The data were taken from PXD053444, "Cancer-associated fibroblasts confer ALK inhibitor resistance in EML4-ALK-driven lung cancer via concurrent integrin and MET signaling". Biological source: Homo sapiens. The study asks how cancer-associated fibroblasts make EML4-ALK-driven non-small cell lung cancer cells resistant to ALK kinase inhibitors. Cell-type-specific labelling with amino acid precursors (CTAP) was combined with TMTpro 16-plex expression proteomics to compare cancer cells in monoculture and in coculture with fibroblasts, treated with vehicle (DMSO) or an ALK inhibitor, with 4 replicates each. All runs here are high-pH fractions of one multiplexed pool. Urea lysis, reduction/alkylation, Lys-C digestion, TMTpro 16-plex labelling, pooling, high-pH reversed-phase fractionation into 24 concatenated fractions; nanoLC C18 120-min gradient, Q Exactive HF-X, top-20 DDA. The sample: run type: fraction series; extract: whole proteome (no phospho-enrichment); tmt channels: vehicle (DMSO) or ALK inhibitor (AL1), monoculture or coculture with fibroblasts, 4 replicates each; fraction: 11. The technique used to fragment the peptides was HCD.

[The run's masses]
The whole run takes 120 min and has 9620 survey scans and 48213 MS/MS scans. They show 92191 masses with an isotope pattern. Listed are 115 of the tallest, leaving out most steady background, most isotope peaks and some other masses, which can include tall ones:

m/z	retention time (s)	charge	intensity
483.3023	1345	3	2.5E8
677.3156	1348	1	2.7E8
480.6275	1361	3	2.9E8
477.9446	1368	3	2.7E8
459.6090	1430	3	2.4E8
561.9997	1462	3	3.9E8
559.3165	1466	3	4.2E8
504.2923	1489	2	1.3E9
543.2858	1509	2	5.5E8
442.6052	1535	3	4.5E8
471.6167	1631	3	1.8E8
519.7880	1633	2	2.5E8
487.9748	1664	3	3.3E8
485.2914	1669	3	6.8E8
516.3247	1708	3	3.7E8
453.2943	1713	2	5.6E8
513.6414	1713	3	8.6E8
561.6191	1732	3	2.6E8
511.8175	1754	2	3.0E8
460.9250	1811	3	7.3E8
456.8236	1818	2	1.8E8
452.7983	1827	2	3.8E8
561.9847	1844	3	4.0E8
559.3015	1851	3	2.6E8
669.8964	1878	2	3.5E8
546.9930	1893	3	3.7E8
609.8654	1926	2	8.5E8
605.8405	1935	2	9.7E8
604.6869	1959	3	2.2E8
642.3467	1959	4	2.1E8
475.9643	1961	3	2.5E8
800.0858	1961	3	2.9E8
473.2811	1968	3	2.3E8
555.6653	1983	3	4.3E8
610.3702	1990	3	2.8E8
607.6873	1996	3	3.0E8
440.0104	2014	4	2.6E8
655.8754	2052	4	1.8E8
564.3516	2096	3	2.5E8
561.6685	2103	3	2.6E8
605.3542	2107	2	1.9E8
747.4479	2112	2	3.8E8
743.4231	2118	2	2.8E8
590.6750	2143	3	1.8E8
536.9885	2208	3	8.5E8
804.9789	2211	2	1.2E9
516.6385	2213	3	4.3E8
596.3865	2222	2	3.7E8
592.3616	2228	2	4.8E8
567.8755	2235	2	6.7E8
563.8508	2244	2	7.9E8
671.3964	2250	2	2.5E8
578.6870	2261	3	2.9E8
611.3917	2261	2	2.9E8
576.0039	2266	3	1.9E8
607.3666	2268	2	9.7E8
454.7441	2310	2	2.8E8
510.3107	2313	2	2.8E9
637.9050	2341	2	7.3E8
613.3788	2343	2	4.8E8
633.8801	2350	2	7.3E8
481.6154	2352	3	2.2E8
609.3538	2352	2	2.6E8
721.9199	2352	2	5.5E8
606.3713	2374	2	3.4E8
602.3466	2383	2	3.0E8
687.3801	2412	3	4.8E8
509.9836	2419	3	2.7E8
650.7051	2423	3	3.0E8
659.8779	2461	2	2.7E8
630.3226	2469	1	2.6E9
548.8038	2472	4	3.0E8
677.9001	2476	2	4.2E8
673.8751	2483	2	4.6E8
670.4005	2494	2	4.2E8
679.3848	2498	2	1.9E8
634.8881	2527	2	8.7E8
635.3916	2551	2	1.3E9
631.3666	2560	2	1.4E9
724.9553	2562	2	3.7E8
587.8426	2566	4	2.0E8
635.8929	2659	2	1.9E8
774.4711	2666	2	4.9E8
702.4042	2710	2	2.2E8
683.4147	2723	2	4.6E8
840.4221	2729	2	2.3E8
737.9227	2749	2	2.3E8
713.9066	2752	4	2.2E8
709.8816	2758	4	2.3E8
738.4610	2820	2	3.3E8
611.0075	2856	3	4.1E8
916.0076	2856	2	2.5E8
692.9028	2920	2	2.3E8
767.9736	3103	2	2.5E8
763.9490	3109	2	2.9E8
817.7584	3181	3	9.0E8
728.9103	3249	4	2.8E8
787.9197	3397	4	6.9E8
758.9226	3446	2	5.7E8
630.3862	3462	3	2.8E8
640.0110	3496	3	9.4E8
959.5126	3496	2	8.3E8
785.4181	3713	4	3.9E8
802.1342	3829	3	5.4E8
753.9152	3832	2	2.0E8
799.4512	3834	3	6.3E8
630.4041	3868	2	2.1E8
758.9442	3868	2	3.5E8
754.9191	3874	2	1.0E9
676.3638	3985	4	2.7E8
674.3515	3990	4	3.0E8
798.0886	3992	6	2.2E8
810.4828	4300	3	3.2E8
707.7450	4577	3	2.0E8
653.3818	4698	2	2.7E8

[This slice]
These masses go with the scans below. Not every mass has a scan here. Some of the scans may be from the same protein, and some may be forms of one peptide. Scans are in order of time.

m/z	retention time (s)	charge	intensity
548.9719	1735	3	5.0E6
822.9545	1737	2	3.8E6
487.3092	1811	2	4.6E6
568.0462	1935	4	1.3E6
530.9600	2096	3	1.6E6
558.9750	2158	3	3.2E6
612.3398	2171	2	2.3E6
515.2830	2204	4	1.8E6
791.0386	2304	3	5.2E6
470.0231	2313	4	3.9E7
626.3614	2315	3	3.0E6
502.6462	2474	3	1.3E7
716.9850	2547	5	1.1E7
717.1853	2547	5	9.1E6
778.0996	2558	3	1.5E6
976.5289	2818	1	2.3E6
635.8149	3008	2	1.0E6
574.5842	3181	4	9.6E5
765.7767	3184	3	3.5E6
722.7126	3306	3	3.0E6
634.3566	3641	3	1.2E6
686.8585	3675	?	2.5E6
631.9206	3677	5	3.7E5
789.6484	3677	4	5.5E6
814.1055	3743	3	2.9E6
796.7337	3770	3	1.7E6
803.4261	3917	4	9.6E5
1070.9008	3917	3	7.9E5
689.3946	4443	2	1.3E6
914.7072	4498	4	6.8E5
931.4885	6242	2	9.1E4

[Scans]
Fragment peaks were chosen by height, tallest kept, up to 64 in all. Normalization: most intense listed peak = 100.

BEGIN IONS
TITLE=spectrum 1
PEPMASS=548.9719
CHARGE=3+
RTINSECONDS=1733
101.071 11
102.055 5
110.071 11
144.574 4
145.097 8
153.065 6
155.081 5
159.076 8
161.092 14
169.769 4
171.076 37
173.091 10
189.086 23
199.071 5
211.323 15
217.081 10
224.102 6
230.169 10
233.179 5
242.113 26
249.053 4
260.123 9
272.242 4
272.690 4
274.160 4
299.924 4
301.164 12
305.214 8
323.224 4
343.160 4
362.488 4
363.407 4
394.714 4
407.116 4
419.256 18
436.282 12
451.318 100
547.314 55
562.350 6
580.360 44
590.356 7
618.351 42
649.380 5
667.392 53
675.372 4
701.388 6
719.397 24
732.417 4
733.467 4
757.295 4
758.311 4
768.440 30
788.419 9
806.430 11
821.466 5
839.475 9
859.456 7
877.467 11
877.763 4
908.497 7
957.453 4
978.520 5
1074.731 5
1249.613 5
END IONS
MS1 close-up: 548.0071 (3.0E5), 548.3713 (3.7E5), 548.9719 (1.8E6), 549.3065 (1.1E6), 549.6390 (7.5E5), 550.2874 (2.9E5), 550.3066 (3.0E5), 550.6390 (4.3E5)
Match: [+304.2071]-NQATSATSEK[+304.2071] (confidence 99%)
Peak annotations:
451.318	y1
580.360	y2
667.392	y3
768.440	y4
839.475	y5
419.256	b1
547.314	b2
618.351	b3
719.397	b4
806.430	b5
877.467	b6
978.520	b7
562.350	y2-H2O
649.380	y3-H2O
821.466	y5-H2O
908.497	y6-H2O
701.388	b4-H2O
788.419	b5-H2O
859.456	b6-H2O
590.356	a3
145.097	internal-AT-CO
155.081	internal-AT-H2O
159.076	internal-SA
161.092	internal-TS-CO
171.076	internal-TS-H2O
173.091	internal-AT
189.086	internal-TS
199.071	internal-SE-H2O
217.081	internal-SE
242.113	internal-ATS-H2O
260.123	internal-ATS
101.071	imm(Q)
102.055	imm(E)
305.214	whole tag

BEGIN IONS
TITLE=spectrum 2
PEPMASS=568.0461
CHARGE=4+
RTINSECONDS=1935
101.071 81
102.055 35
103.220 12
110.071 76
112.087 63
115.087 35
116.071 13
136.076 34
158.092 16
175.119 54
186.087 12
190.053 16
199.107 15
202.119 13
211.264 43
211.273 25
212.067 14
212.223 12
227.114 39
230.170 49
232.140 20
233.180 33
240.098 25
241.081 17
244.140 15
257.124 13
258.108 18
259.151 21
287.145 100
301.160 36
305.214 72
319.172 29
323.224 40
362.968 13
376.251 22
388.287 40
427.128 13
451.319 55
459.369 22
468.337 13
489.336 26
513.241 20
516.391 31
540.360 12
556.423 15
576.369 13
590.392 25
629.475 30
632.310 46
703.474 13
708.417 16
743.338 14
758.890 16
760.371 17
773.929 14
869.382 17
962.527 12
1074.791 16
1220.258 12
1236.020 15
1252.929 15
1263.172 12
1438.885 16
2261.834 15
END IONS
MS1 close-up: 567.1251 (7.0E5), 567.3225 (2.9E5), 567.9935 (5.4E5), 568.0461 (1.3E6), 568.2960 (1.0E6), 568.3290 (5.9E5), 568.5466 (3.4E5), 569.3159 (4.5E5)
Match: [+304.2071]-ALSRQEM[+15.9949]QEVQSSRSGR (confidence 90%)
Peak annotations:
175.119	y1
232.140	y2
319.172	y3
513.241	y13 3+
376.251	b1
489.336	b2
576.369	b3
158.092	y1-NH3
301.160	y3-H2O
632.310	y6-NH3
760.371	y7-NH3
101.071	imm(Q)
102.055	imm(E)
112.087	imm(R-NH3)
305.214	whole tag

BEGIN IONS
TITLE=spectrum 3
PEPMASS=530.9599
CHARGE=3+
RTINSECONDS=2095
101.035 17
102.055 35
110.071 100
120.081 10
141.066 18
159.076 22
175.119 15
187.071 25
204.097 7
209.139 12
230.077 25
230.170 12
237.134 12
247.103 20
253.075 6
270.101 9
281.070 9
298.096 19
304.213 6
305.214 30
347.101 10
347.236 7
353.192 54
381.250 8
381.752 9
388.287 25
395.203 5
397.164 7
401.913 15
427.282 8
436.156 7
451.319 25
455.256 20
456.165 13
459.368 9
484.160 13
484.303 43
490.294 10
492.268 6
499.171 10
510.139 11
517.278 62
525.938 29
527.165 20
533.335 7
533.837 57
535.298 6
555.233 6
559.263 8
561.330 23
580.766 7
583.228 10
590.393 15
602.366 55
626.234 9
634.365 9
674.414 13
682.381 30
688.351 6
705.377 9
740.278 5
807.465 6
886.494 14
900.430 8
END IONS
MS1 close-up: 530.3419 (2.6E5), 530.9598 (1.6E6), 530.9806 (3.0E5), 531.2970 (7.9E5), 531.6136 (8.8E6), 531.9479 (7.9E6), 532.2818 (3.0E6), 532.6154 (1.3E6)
Match: [+304.2071]-ANAIPDGPRGYR (confidence 90%)
Peak annotations:
175.119	y1
395.203	y3
705.377	y6
353.192	y6 2+
490.294	b2
561.330	b3
674.414	b4
886.494	b6
688.351	y6-NH3
900.430	y8-NH3
533.335	a3
305.214	whole tag

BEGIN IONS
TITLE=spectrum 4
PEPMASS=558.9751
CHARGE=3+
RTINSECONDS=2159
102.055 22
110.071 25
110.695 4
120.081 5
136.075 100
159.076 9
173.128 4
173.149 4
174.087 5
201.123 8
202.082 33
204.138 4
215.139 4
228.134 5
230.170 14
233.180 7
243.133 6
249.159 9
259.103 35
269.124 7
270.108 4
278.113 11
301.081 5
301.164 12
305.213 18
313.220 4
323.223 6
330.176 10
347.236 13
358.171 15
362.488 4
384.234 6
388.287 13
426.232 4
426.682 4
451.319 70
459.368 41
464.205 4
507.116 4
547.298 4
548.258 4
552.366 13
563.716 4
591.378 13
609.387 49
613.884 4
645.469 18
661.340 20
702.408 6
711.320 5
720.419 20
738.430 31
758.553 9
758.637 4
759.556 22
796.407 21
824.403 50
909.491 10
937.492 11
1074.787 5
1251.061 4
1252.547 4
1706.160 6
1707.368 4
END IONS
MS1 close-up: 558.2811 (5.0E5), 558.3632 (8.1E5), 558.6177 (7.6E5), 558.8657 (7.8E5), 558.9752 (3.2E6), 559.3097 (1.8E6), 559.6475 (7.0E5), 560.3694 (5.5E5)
Match: LNRYNYIEGTK[+304.2071] (confidence 99%)
Peak annotations:
451.319	y1
552.366	y2
609.387	y3
738.430	y4
228.134	b2
384.234	b3
547.298	b4
661.340	b5
824.403	b6
937.492	b7
591.378	y3-H2O
720.419	y4-H2O
796.407	a6
909.491	a7
159.076	internal-GT
215.139	internal-IE-CO
243.133	internal-IE
278.113	internal-YN
548.258	internal-NRYN
102.055	imm(E)
136.075	imm(Y)
305.213	whole tag

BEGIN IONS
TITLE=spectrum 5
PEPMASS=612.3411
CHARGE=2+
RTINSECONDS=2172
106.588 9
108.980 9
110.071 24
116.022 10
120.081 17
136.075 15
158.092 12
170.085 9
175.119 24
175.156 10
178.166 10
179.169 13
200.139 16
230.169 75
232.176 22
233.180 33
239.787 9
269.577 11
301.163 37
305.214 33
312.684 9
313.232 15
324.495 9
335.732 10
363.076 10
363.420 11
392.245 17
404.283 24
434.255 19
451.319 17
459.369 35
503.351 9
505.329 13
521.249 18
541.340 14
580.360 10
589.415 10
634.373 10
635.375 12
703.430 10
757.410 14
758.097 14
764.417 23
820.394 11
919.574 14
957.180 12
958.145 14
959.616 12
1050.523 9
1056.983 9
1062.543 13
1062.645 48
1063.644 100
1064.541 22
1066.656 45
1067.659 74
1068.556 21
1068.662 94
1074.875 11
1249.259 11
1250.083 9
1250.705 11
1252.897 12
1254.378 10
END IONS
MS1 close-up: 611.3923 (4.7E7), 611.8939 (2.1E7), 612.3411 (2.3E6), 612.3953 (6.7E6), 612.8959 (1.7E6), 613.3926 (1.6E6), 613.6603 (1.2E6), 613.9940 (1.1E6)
Match: [+304.2071]-VVAEQMSR (confidence 90%)
Peak annotations:
175.119	y1
521.249	y4
820.394	y7
404.283	b1
503.351	b2
703.430	b4
158.092	y1-NH3
305.214	whole tag

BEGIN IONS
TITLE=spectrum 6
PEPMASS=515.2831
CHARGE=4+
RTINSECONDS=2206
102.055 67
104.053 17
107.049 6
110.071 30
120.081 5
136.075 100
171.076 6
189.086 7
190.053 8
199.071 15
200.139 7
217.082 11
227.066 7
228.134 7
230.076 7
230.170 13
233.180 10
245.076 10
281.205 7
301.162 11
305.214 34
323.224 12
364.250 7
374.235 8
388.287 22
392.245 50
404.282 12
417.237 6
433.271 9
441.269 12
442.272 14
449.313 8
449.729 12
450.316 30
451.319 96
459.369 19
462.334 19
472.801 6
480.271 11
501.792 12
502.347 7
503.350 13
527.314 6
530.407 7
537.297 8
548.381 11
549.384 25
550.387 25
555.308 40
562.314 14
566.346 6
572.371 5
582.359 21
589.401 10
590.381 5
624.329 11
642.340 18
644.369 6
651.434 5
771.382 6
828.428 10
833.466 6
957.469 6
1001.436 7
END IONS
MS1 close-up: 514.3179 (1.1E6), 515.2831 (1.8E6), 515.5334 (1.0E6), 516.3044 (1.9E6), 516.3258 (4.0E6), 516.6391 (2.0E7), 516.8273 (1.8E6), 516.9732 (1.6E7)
Match: [+304.2071]-SYSEDDIHRSIK[+304.2071] (confidence 99%)
Peak annotations:
451.319	y1
651.434	y3
472.801	y5 2+
644.369	y8 2+
392.245	b1
555.308	b2
642.340	b3
771.382	b4
1001.436	b6
537.297	b2-H2O
624.329	b3-H2O
364.250	a1
527.314	a2
102.055	imm(E)
110.071	imm(H)
136.075	imm(Y)
305.214	whole tag

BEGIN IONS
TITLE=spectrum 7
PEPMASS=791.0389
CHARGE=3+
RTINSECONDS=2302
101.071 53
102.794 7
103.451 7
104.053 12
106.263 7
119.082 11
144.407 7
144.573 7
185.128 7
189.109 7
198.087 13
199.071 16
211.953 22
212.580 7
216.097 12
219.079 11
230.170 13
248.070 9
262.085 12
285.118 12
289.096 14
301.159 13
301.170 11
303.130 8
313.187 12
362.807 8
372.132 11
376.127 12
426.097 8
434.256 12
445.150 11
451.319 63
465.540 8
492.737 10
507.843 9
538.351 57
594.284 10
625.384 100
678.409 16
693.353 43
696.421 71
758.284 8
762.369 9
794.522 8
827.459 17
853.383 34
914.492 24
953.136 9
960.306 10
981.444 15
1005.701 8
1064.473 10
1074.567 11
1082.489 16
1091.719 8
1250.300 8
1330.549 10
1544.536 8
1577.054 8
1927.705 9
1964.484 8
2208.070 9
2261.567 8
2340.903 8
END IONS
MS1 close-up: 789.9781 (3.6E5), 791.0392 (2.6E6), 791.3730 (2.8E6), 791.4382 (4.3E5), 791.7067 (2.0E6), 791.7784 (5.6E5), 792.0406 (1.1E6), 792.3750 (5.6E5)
Match: [+304.2071]-EC[+57.0215]VC[+57.0215]QTC[+57.0215]SQSMASSK[+304.2071] (confidence 99%)
Peak annotations:
451.319	y1
538.351	y2
625.384	y3
696.421	y4
827.459	y5
914.492	y6
434.256	b1
594.284	b2
693.353	b3
853.383	b4
981.444	b5
1082.489	b6
678.409	y4-H2O
1064.473	b6-H2O
198.087	internal-SQ-H2O
216.097	internal-SQ
219.079	internal-SM
248.070	internal-C[+57.0215]S
262.085	internal-TC[+57.0215]
285.118	internal-SQS-H2O
289.096	internal-C[+57.0215]Q
303.130	internal-SQS
376.127	internal-C[+57.0215]SQ
101.071	imm(Q)
104.053	imm(M)

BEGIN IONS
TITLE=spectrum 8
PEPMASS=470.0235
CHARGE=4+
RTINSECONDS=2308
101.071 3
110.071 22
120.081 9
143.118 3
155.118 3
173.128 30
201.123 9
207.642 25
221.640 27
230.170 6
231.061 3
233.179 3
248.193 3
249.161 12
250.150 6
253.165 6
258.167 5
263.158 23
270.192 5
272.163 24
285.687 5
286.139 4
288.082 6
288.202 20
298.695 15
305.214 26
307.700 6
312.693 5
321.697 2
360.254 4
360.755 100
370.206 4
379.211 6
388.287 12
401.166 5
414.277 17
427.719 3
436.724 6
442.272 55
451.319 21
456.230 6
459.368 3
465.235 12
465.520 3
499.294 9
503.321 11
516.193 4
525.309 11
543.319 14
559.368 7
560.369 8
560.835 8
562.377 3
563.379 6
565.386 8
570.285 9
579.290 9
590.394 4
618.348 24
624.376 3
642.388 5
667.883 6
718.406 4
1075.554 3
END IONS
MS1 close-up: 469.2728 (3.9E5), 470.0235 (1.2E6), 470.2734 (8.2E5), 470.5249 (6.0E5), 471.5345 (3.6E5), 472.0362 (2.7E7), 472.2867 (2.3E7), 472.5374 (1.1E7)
Match: [+304.2071]-HTVDDGLDIRK[+304.2071] (confidence 99%)
Peak annotations:
451.319	y1
360.755	y3 2+
503.321	y6 2+
560.835	y7 2+
618.348	y8 2+
667.883	y9 2+
718.406	y10 2+
442.272	b1
221.640	b1 2+
543.319	b2
272.163	b2 2+
642.388	b3
321.697	b3 2+
379.211	b4 2+
436.724	b5 2+
465.235	b6 2+
579.290	b8 2+
590.394	y2-NH3
525.309	b2-H2O
263.158	b2-H2O 2+
624.376	b3-H2O
312.693	b3-H2O 2+
370.206	b4-H2O 2+
427.719	b5-H2O 2+
456.230	b6-H2O 2+
570.285	b8-H2O 2+
414.277	a1
465.520	precursor-H2O 4+
173.128	internal-TV-CO
201.123	internal-TV
231.061	internal-DD
270.192	internal-IR
286.139	internal-DGL
288.082	internal-DDG
401.166	internal-DDGL
110.071	imm(H)
305.214	whole tag

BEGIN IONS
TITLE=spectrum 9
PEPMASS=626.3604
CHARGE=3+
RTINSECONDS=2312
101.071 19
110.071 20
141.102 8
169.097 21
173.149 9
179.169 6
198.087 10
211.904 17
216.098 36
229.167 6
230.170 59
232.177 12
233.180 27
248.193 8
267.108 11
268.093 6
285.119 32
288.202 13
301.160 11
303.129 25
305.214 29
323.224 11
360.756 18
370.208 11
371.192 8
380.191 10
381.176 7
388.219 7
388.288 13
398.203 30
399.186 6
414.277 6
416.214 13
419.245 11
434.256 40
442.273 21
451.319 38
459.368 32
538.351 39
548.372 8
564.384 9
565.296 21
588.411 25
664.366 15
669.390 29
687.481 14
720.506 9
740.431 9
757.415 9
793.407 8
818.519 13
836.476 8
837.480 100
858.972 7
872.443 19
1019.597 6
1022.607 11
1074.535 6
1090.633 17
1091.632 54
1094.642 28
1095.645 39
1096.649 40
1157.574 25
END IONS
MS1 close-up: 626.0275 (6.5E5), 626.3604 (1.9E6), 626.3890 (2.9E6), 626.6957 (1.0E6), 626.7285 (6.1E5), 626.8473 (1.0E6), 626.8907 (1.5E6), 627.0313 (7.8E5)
The same neutral mass as scan 8, in a different charge state and at about the same time. The peaks in common include scan 8's b1, y1 and y3 2+.
Match: [+304.2071]-HTVDDGLDIRK[+304.2071] (confidence 95%)
Peak annotations:
451.319	y1
720.506	y3
360.756	y3 2+
442.273	b1
757.415	b4
872.443	b5
1157.574	b8
370.208	b4-H2O 2+
414.277	a1
110.071	imm(H)
305.214	whole tag

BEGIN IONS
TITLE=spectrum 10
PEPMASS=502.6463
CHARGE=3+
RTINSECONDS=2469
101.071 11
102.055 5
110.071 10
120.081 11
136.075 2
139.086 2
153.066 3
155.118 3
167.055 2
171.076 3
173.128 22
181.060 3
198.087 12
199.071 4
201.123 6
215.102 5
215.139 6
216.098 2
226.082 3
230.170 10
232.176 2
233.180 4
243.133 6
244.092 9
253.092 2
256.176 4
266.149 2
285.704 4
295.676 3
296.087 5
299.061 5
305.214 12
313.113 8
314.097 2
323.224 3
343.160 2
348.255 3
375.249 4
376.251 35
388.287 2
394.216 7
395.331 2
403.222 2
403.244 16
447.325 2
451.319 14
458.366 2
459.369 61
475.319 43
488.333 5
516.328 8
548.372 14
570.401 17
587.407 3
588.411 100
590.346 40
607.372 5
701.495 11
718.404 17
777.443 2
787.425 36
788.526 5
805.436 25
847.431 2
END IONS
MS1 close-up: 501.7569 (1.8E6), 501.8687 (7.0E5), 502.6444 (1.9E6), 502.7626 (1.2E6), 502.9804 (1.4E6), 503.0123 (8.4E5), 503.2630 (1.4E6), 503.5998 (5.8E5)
Match: unknown

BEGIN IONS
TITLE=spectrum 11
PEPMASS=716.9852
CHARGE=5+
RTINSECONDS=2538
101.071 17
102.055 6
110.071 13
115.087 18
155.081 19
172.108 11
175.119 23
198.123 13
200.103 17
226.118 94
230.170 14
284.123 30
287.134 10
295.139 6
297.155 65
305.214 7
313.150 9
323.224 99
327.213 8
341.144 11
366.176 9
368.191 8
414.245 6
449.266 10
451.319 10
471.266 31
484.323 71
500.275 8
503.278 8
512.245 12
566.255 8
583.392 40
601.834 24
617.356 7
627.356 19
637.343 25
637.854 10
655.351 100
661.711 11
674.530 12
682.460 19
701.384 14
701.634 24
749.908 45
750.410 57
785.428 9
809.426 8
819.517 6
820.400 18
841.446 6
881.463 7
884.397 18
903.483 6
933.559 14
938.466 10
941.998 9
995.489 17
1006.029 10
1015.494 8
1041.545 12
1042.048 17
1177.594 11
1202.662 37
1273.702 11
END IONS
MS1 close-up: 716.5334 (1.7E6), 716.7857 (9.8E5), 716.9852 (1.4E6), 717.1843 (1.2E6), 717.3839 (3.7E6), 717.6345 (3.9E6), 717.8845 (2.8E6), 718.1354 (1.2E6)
Match: [+304.2071]-RVASGPSPGEGISPQSAQAPQAPGDNHVVPVLR as its M+1 isotope (confidence 90%)
Peak annotations:
175.119	y1
484.323	y4
583.392	y5
682.460	y6
819.517	y7
933.559	y8
1202.662	y11
601.834	y11 2+
1273.702	y12
701.384	y13 2+
749.908	y14 2+
500.275	y14 3+
785.428	y15 2+
750.410	b13 2+
941.998	b17 2+
1006.029	b18 2+
1041.545	b19 2+
226.118	internal-APG
284.123	internal-PGE
287.134	internal-QSA
295.139	internal-SPQ-H2O
297.155	internal-QAP
313.150	internal-SPQ
341.144	internal-PGEG
368.191	internal-AQAP
512.245	internal-PQSAQ
566.255	internal-PQAPGD
101.071	imm(Q)
102.055	imm(E)
110.071	imm(H)
305.214	whole tag
1042.048	b19 2+ 13C

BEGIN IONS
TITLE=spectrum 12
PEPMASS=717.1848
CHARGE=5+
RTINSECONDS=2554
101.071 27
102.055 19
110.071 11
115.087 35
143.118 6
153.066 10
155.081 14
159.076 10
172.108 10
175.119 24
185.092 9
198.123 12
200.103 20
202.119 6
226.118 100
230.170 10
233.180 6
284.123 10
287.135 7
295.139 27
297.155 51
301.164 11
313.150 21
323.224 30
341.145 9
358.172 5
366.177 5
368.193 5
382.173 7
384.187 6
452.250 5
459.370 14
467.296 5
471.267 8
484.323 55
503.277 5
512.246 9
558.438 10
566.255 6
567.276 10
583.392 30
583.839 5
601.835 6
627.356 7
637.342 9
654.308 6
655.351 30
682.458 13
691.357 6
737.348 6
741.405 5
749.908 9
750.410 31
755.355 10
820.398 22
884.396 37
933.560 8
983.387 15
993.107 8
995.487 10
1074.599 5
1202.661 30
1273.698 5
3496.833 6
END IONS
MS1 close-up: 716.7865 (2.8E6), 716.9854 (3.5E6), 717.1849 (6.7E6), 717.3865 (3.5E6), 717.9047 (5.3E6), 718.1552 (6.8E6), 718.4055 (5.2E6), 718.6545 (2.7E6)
Match: [+304.2071]-RVASGPSPGEGISPQSAQAPQAPGDNHVVPVLR as its M+2 isotope (confidence 85%)
Peak annotations:
175.119	y1
484.323	y4
583.392	y5
682.458	y6
933.560	y8
1202.661	y11
601.835	y11 2+
1273.698	y12
749.908	y14 2+
750.410	b13 2+
467.296	y4-NH3
741.405	b13-H2O 2+
226.118	internal-APG
284.123	internal-PGE
287.135	internal-QSA
295.139	internal-SPQ-H2O
297.155	internal-QAP
313.150	internal-SPQ
341.145	internal-PGEG
358.172	internal-SAQA
368.193	internal-AQAP
384.187	internal-PQSA
512.246	internal-PQSAQ
566.255	internal-PQAPGD
101.071	imm(Q)
102.055	imm(E)
110.071	imm(H)

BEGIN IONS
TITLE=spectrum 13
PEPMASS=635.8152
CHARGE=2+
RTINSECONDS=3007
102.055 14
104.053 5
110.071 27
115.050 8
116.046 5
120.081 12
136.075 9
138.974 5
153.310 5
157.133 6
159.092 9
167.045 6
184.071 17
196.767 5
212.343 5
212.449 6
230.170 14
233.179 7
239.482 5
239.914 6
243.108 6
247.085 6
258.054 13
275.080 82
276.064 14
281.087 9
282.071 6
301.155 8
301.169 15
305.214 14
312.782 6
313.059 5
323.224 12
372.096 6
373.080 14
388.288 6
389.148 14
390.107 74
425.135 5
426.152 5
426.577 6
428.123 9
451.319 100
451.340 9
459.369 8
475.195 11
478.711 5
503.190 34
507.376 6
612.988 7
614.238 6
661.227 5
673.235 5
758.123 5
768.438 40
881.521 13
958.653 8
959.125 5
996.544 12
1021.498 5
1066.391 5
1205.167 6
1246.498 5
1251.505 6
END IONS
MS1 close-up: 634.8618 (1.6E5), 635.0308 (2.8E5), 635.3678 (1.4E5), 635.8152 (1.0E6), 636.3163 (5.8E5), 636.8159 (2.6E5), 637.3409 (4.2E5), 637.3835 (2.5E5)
Match: NC[+57.0215]DLMWK[+304.2071] (confidence 85%)
Peak annotations:
451.319	y1
768.438	y3
881.521	y4
996.544	y5
275.080	b2
390.107	b3
503.190	b4
258.054	b2-NH3
372.096	b3-H2O
373.080	b3-NH3
247.085	a2
475.195	a4
276.064	internal-C[+57.0215]D
389.148	internal-C[+57.0215]DL
104.053	imm(M)
159.092	imm(W)
305.214	whole tag

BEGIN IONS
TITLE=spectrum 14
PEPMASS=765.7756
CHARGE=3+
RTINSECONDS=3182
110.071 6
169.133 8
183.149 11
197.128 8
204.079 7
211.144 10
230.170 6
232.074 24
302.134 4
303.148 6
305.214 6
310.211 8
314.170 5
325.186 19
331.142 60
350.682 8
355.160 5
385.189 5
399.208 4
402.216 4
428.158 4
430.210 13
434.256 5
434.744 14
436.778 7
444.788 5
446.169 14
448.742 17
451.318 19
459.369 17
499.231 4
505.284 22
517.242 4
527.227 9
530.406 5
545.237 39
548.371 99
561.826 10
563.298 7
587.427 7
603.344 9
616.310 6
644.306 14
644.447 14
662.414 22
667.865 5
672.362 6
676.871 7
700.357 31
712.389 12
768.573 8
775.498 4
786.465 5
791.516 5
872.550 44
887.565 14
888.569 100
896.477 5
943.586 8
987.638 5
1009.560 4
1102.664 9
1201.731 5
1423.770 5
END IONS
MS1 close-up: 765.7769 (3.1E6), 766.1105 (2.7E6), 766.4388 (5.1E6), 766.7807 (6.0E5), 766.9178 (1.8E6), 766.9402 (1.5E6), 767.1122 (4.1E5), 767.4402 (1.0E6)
Match: [+304.2071]-EEHPVLLTEAPLNPK[+304.2071] (confidence 99%)
Peak annotations:
451.318	y1
548.371	y2
662.414	y3
775.498	y4
872.550	y5
436.778	y5 2+
943.586	y6
434.256	b1
563.298	b2
700.357	b3
350.682	b3 2+
399.208	b4 2+
896.477	b5
448.742	b5 2+
1009.560	b6
505.284	b6 2+
561.826	b7 2+
676.871	b9 2+
1423.770	b10
712.389	b10 2+
603.344	b8-H2O 2+
667.865	b9-H2O 2+
672.362	a3
169.133	internal-PV-CO
183.149	internal-PL-CO
197.128	internal-PV
211.144	internal-PL
302.134	internal-TEA
310.211	internal-PVL
325.186	internal-PLN
110.071	imm(H)
305.214	whole tag

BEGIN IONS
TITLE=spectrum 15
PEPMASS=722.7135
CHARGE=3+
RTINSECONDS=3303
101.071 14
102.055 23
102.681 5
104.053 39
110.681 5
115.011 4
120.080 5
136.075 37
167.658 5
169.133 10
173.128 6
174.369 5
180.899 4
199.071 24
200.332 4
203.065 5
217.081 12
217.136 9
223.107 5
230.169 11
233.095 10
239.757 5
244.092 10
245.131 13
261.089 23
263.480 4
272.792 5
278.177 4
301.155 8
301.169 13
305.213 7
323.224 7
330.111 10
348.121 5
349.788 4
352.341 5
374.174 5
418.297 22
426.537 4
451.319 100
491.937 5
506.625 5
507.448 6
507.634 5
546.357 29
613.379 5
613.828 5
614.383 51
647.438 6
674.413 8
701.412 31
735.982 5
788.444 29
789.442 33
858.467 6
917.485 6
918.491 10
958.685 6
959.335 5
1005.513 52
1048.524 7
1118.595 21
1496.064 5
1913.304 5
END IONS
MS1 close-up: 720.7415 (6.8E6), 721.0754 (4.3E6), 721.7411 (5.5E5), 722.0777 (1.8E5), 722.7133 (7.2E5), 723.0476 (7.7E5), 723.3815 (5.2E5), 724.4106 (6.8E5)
Match: [+304.2071]-LQQDSEIMESSYK[+304.2071] (confidence 99%)
Peak annotations:
451.319	y1
614.383	y2
701.412	y3
788.444	y4
917.485	y5
1048.524	y6
418.297	b1
546.357	b2
674.413	b3
789.442	b4
1005.513	b6
1118.595	b7
858.467	b5-H2O
199.071	internal-SE-H2O
203.065	internal-DS
217.081	internal-SE
217.136	internal-IM-CO
233.095	internal-ME-CO
244.092	internal-QD
245.131	internal-IM
261.089	internal-ME
330.111	internal-MES-H2O
348.121	internal-MES
374.174	internal-EIM
101.071	imm(Q)
102.055	imm(E)
104.053	imm(M)
136.075	imm(Y)
305.213	whole tag

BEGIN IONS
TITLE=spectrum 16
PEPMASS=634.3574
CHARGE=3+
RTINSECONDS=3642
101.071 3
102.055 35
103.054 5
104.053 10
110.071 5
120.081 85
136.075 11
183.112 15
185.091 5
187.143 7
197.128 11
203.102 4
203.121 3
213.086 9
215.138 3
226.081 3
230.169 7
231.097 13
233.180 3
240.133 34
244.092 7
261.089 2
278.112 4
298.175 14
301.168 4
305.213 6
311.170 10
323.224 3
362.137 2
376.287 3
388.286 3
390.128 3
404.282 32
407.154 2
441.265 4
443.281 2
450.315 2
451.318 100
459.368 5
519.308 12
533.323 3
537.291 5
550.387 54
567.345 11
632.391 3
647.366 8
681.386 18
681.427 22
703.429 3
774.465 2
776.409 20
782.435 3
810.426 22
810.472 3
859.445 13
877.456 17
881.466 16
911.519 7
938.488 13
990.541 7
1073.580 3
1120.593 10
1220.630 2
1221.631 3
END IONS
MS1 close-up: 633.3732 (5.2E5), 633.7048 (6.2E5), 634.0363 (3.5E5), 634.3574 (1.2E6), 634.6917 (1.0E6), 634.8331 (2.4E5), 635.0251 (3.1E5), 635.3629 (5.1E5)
Match: [+304.2071]-VDQETLTEMVK[+304.2071] (confidence 99%)
Peak annotations:
451.318	y1
550.387	y2
681.427	y3
810.472	y4
911.519	y5
404.282	b1
519.308	b2
647.366	b3
776.409	b4
877.456	b5
990.541	b6
1220.630	b8
859.445	b5-H2O
1073.580	b7-H2O
376.287	a1
187.143	internal-TL-CO
197.128	internal-TL-H2O
203.102	internal-ET-CO
213.086	internal-ET-H2O
215.138	internal-TL
231.097	internal-ET
244.092	internal-DQ
261.089	internal-EM
362.137	internal-TEM
101.071	imm(Q)
102.055	imm(E)
104.053	imm(M)
305.213	whole tag
1221.631	b8 13C

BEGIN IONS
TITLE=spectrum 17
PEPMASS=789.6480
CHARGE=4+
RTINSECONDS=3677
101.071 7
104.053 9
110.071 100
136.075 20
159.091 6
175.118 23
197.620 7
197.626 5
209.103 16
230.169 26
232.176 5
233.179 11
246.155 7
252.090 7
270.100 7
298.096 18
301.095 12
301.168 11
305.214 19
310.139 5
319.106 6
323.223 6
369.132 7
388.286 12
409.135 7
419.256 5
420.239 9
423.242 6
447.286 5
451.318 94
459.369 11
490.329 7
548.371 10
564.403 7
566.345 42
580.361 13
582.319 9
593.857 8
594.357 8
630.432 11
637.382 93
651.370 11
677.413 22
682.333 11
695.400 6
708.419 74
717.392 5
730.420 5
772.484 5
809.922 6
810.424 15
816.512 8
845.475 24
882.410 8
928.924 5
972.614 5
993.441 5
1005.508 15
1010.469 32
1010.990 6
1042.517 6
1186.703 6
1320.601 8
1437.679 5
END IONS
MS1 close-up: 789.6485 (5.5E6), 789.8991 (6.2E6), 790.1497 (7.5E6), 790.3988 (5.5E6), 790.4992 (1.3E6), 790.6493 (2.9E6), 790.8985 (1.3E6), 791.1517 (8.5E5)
Match: [+304.2071]-DRVAILVDDMADTC[+57.0215]GTIC[+57.0215]HAADK[+304.2071] (confidence 99%)
Peak annotations:
451.318	y1
566.345	y2
637.382	y3
708.419	y4
845.475	y5
423.242	y5 2+
1005.508	y6
420.239	b1
972.614	b6
1186.703	b8
593.857	b8 2+
651.370	b9 2+
809.922	b12 2+
1010.990	b16-NH3 2+
209.103	internal-HA
270.100	internal-C[+57.0215]H-CO
298.096	internal-C[+57.0215]H
301.095	internal-TC[+57.0215]G-H2O
319.106	internal-TC[+57.0215]G
369.132	internal-C[+57.0215]HA
104.053	imm(M)
110.071	imm(H)
305.214	whole tag
594.357	b8 2+ 13C
Another precursor seems to contribute: [+304.2071]-NYITMDELRRELPPDQAEYC[+57.0215]IAR (4+), giving y1 175.118, y2 246.155, b2 582.319, y5 682.333, b3 695.400, y7 882.410, y8 1010.469, b6 1042.517

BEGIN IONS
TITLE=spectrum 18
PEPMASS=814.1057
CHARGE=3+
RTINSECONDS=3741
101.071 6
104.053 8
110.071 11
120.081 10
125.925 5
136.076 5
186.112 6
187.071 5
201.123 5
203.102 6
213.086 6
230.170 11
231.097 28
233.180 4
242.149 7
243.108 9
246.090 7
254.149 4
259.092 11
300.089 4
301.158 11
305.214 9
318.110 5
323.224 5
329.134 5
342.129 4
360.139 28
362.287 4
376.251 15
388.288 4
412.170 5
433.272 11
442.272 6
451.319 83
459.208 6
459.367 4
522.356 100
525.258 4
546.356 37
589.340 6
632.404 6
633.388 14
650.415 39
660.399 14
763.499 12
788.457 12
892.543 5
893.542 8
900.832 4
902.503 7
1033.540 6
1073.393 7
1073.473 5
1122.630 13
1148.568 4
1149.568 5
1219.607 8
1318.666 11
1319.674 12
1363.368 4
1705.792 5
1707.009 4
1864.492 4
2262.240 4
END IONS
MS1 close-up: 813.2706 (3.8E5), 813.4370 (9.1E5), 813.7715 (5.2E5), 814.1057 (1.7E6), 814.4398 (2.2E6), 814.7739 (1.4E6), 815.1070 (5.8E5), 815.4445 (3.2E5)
Match: [+304.2071]-AGINQNMDAVTEELQAK[+304.2071] (confidence 99%)
Peak annotations:
451.319	y1
522.356	y2
650.415	y3
763.499	y4
892.543	y5
1122.630	y7
376.251	b1
433.272	b2
546.356	b3
660.399	b4
788.457	b5
902.503	b6
1033.540	b7
1148.568	b8
1219.607	b9
1318.666	b10
632.404	y3-H2O
633.388	y3-NH3
187.071	internal-DA
201.123	internal-VT
203.102	internal-TE-CO
213.086	internal-TE-H2O
231.097	internal-TE
242.149	internal-LQ
243.108	internal-NQ
246.090	internal-NM
259.092	internal-EE
318.110	internal-MDA
342.129	internal-TEE-H2O
360.139	internal-TEE
459.208	internal-VTEE
101.071	imm(Q)
104.053	imm(M)
305.214	whole tag
1149.568	b8 13C
1319.674	b10 13C

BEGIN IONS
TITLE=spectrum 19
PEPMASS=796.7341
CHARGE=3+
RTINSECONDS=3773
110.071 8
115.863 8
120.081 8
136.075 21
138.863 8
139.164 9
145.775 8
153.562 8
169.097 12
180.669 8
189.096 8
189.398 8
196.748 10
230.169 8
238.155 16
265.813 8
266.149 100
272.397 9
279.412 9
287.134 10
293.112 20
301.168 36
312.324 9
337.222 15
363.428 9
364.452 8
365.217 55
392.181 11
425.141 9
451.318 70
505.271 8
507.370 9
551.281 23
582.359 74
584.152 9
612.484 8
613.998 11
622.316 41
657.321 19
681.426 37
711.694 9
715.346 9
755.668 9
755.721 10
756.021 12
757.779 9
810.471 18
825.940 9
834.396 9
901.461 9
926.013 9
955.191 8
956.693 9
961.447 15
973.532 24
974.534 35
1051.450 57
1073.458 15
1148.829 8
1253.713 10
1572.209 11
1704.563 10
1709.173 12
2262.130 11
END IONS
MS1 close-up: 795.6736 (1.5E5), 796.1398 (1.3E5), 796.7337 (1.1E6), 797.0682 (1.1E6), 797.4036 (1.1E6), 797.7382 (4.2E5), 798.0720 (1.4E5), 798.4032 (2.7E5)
Match: [+304.2071]-MDAPDGC[+57.0215]PPAVYEVMK[+304.2071] (confidence 99%)
Peak annotations:
451.318	y1
582.359	y2
681.426	y3
810.471	y4
973.532	y5
551.281	b2
622.316	b3
834.396	b5
1051.450	b7
266.149	internal-PPA
365.217	internal-PPAV
392.181	internal-VYE
657.321	internal-PPAVYE
136.075	imm(Y)

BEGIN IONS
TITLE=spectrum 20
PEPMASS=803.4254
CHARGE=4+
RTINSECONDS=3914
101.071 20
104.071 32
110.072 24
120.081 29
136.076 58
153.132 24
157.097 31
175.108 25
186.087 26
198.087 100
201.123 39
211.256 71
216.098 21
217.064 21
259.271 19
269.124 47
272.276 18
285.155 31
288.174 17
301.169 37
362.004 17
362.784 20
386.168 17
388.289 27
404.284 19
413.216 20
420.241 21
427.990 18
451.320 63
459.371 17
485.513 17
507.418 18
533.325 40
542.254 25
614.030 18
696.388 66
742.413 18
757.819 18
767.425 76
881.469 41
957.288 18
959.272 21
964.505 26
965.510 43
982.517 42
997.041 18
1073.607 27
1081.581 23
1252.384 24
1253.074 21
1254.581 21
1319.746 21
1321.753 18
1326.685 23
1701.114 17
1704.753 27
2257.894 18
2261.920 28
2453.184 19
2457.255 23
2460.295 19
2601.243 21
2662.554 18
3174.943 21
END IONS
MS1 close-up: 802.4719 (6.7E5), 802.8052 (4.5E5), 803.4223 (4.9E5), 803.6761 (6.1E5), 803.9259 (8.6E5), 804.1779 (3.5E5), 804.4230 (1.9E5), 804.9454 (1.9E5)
Match: [+304.2071]-DLYANTVLSGGTTMYPGIADRMQK[+304.2071] (confidence 90%)
Peak annotations:
451.320	y1
1319.746	y9
420.241	b1
533.325	b2
696.388	b3
767.425	b4
881.469	b5
982.517	b6
1081.581	b7
964.505	b6-H2O
198.087	internal-GGT-H2O
216.098	internal-GGT
101.071	imm(Q)
136.076	imm(Y)

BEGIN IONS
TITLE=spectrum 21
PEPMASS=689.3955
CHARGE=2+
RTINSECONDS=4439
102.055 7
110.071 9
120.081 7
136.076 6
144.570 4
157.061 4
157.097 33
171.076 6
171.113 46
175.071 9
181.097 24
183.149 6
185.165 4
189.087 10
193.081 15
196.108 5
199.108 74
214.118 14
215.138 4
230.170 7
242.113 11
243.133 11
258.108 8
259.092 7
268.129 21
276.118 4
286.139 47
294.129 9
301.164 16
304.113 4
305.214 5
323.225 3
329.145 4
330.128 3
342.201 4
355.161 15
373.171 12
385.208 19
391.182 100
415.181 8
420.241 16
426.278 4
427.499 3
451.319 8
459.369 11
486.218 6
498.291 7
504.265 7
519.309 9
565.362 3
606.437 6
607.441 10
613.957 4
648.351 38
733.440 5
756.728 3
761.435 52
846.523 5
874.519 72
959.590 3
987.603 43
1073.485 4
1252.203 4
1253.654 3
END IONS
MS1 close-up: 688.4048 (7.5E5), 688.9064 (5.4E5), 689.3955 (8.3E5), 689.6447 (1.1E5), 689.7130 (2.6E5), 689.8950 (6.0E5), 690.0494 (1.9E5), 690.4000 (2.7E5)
Match: [+304.2071]-DVELLLPTSS (confidence 99%)
Peak annotations:
193.081	y2
294.129	y3
391.182	y4
504.265	y5
420.241	b1
519.309	b2
648.351	b3
761.435	b4
874.519	b5
987.603	b6
175.071	y2-H2O
276.118	y3-H2O
373.171	y4-H2O
733.440	a4
846.523	a5
171.076	internal-TS-H2O
171.113	internal-PT-CO
181.097	internal-PT-H2O
189.087	internal-TS
199.108	internal-PT
215.138	internal-EL-CO
243.133	internal-EL
268.129	internal-PTS-H2O
286.139	internal-PTS
342.201	internal-VEL
102.055	imm(E)
305.214	whole tag

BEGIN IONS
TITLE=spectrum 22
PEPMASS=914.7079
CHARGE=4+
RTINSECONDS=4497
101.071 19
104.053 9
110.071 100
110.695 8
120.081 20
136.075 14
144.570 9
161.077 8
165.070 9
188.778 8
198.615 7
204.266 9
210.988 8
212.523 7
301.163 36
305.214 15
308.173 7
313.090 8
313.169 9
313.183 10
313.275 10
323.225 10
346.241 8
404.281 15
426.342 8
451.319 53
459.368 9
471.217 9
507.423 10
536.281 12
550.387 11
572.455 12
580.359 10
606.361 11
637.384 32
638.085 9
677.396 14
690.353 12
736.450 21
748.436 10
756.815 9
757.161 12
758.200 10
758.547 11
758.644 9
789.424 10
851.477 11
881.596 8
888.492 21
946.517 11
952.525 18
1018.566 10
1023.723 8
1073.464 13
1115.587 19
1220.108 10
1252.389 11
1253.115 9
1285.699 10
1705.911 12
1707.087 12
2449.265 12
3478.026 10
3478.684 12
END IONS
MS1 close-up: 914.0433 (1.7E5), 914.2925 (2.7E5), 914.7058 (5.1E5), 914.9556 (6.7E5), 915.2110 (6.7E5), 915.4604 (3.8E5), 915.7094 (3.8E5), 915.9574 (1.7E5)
Match: [+304.2071]-VMAAAQAAHADDFIQEMEHGIYTDVGEK[+304.2071] (confidence 90%)
Peak annotations:
451.319	y1
580.359	y2
637.384	y3
736.450	y4
851.477	y5
952.525	y6
1115.587	y7
1285.699	y9
404.281	b1
606.361	b3
677.396	b4
748.436	b5
1018.566	b8
308.173	internal-HGI
101.071	imm(Q)
104.053	imm(M)
110.071	imm(H)
120.081	imm(F)
136.075	imm(Y)
305.214	whole tag

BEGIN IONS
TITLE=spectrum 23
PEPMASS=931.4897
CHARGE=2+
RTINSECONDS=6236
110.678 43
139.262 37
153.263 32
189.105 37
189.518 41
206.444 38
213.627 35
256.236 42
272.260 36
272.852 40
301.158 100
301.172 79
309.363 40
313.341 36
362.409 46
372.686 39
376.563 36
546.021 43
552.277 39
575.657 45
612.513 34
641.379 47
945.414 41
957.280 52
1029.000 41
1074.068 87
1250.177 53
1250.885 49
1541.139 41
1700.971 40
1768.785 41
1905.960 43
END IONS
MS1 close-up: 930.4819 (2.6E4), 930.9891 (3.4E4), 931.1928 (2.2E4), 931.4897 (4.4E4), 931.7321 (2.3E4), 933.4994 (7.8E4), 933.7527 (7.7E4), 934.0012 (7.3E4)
Match: unidentified

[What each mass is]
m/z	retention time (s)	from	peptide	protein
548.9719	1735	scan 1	[+304.2071]-NQATSATSEK[+304.2071]	CEP170
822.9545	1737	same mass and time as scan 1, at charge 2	[+304.2071]-NQATSATSEK[+304.2071]	CEP170
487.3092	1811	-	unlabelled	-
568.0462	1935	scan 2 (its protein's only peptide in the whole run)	[+304.2071]-ALSRQEM[+15.9949]QEVQSSRSGR	HNRNPA2B1 (rests on one peptide)
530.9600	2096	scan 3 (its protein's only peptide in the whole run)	[+304.2071]-ANAIPDGPRGYR	YARS2 (rests on one peptide)
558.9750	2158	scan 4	LNRYNYIEGTK[+304.2071]	CNDP2
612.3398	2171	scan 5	[+304.2071]-VVAEQMSR	MACF1
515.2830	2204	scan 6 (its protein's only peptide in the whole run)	[+304.2071]-SYSEDDIHRSIK[+304.2071]	YTHDF1 (or a close relative) (rests on one peptide)
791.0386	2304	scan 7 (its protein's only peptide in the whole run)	[+304.2071]-EC[+57.0215]VC[+57.0215]QTC[+57.0215]SQSMASSK[+304.2071]	ABLIM3 (rests on one peptide)
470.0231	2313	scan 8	[+304.2071]-HTVDDGLDIRK[+304.2071]	CAND1
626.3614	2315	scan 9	[+304.2071]-HTVDDGLDIRK[+304.2071]	CAND1
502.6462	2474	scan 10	unlabelled	-
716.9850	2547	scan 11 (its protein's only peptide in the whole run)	[+304.2071]-RVASGPSPGEGISPQSAQAPQAPGDNHVVPVLR as its M+1 isotope	MVP (rests on one peptide)
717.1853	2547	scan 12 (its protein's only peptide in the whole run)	[+304.2071]-RVASGPSPGEGISPQSAQAPQAPGDNHVVPVLR as its M+2 isotope	MVP (rests on one peptide)
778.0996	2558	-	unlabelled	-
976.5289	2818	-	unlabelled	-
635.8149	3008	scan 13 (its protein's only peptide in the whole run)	NC[+57.0215]DLMWK[+304.2071]	QDPR (rests on one peptide)
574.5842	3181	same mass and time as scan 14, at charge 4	[+304.2071]-EEHPVLLTEAPLNPK[+304.2071]	ACTB (or a close relative)
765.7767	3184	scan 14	[+304.2071]-EEHPVLLTEAPLNPK[+304.2071]	ACTB (or a close relative)
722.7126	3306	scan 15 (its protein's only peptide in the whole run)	[+304.2071]-LQQDSEIMESSYK[+304.2071]	PIGK (rests on one peptide)
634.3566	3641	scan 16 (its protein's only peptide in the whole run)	[+304.2071]-VDQETLTEMVK[+304.2071]	LANCL2 (rests on one peptide)
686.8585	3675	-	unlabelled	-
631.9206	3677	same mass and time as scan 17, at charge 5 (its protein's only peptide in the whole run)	[+304.2071]-DRVAILVDDMADTC[+57.0215]GTIC[+57.0215]HAADK[+304.2071]	PRPS1 (or a close relative) (rests on one peptide)
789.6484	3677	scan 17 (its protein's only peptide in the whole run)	[+304.2071]-DRVAILVDDMADTC[+57.0215]GTIC[+57.0215]HAADK[+304.2071]	PRPS1 (or a close relative) (rests on one peptide)
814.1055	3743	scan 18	[+304.2071]-AGINQNMDAVTEELQAK[+304.2071]	MACF1
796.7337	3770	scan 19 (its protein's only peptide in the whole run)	[+304.2071]-MDAPDGC[+57.0215]PPAVYEVMK[+304.2071]	CSK (rests on one peptide)
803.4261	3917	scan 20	[+304.2071]-DLYANTVLSGGTTMYPGIADRMQK[+304.2071]	ACTB (or a close relative)
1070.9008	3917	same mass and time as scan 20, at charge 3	[+304.2071]-DLYANTVLSGGTTMYPGIADRMQK[+304.2071]	ACTB (or a close relative)
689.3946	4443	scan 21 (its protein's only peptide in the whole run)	[+304.2071]-DVELLLPTSS	CTTNBP2NL (rests on one peptide)
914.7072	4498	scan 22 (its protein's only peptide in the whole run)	[+304.2071]-VMAAAQAAHADDFIQEMEHGIYTDVGEK[+304.2071]	TAP2 (rests on one peptide)
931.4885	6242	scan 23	unlabelled	-

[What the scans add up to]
- Scans 5 and 18: 2 peptides of Microtubule-actin cross-linking factor 1, isoforms 1/2/3/4/5 (MACF1, Q9UPN3). These scans cover residues 1226-1233 and 4990-5006 of its 7388 residues.
- Scans 14 and 20: 2 peptides of Actin, cytoplasmic 1 (ACTB, P60709). These scans cover residues 99-113 and 292-315 of its 375 residues. Each could also come from a close relative.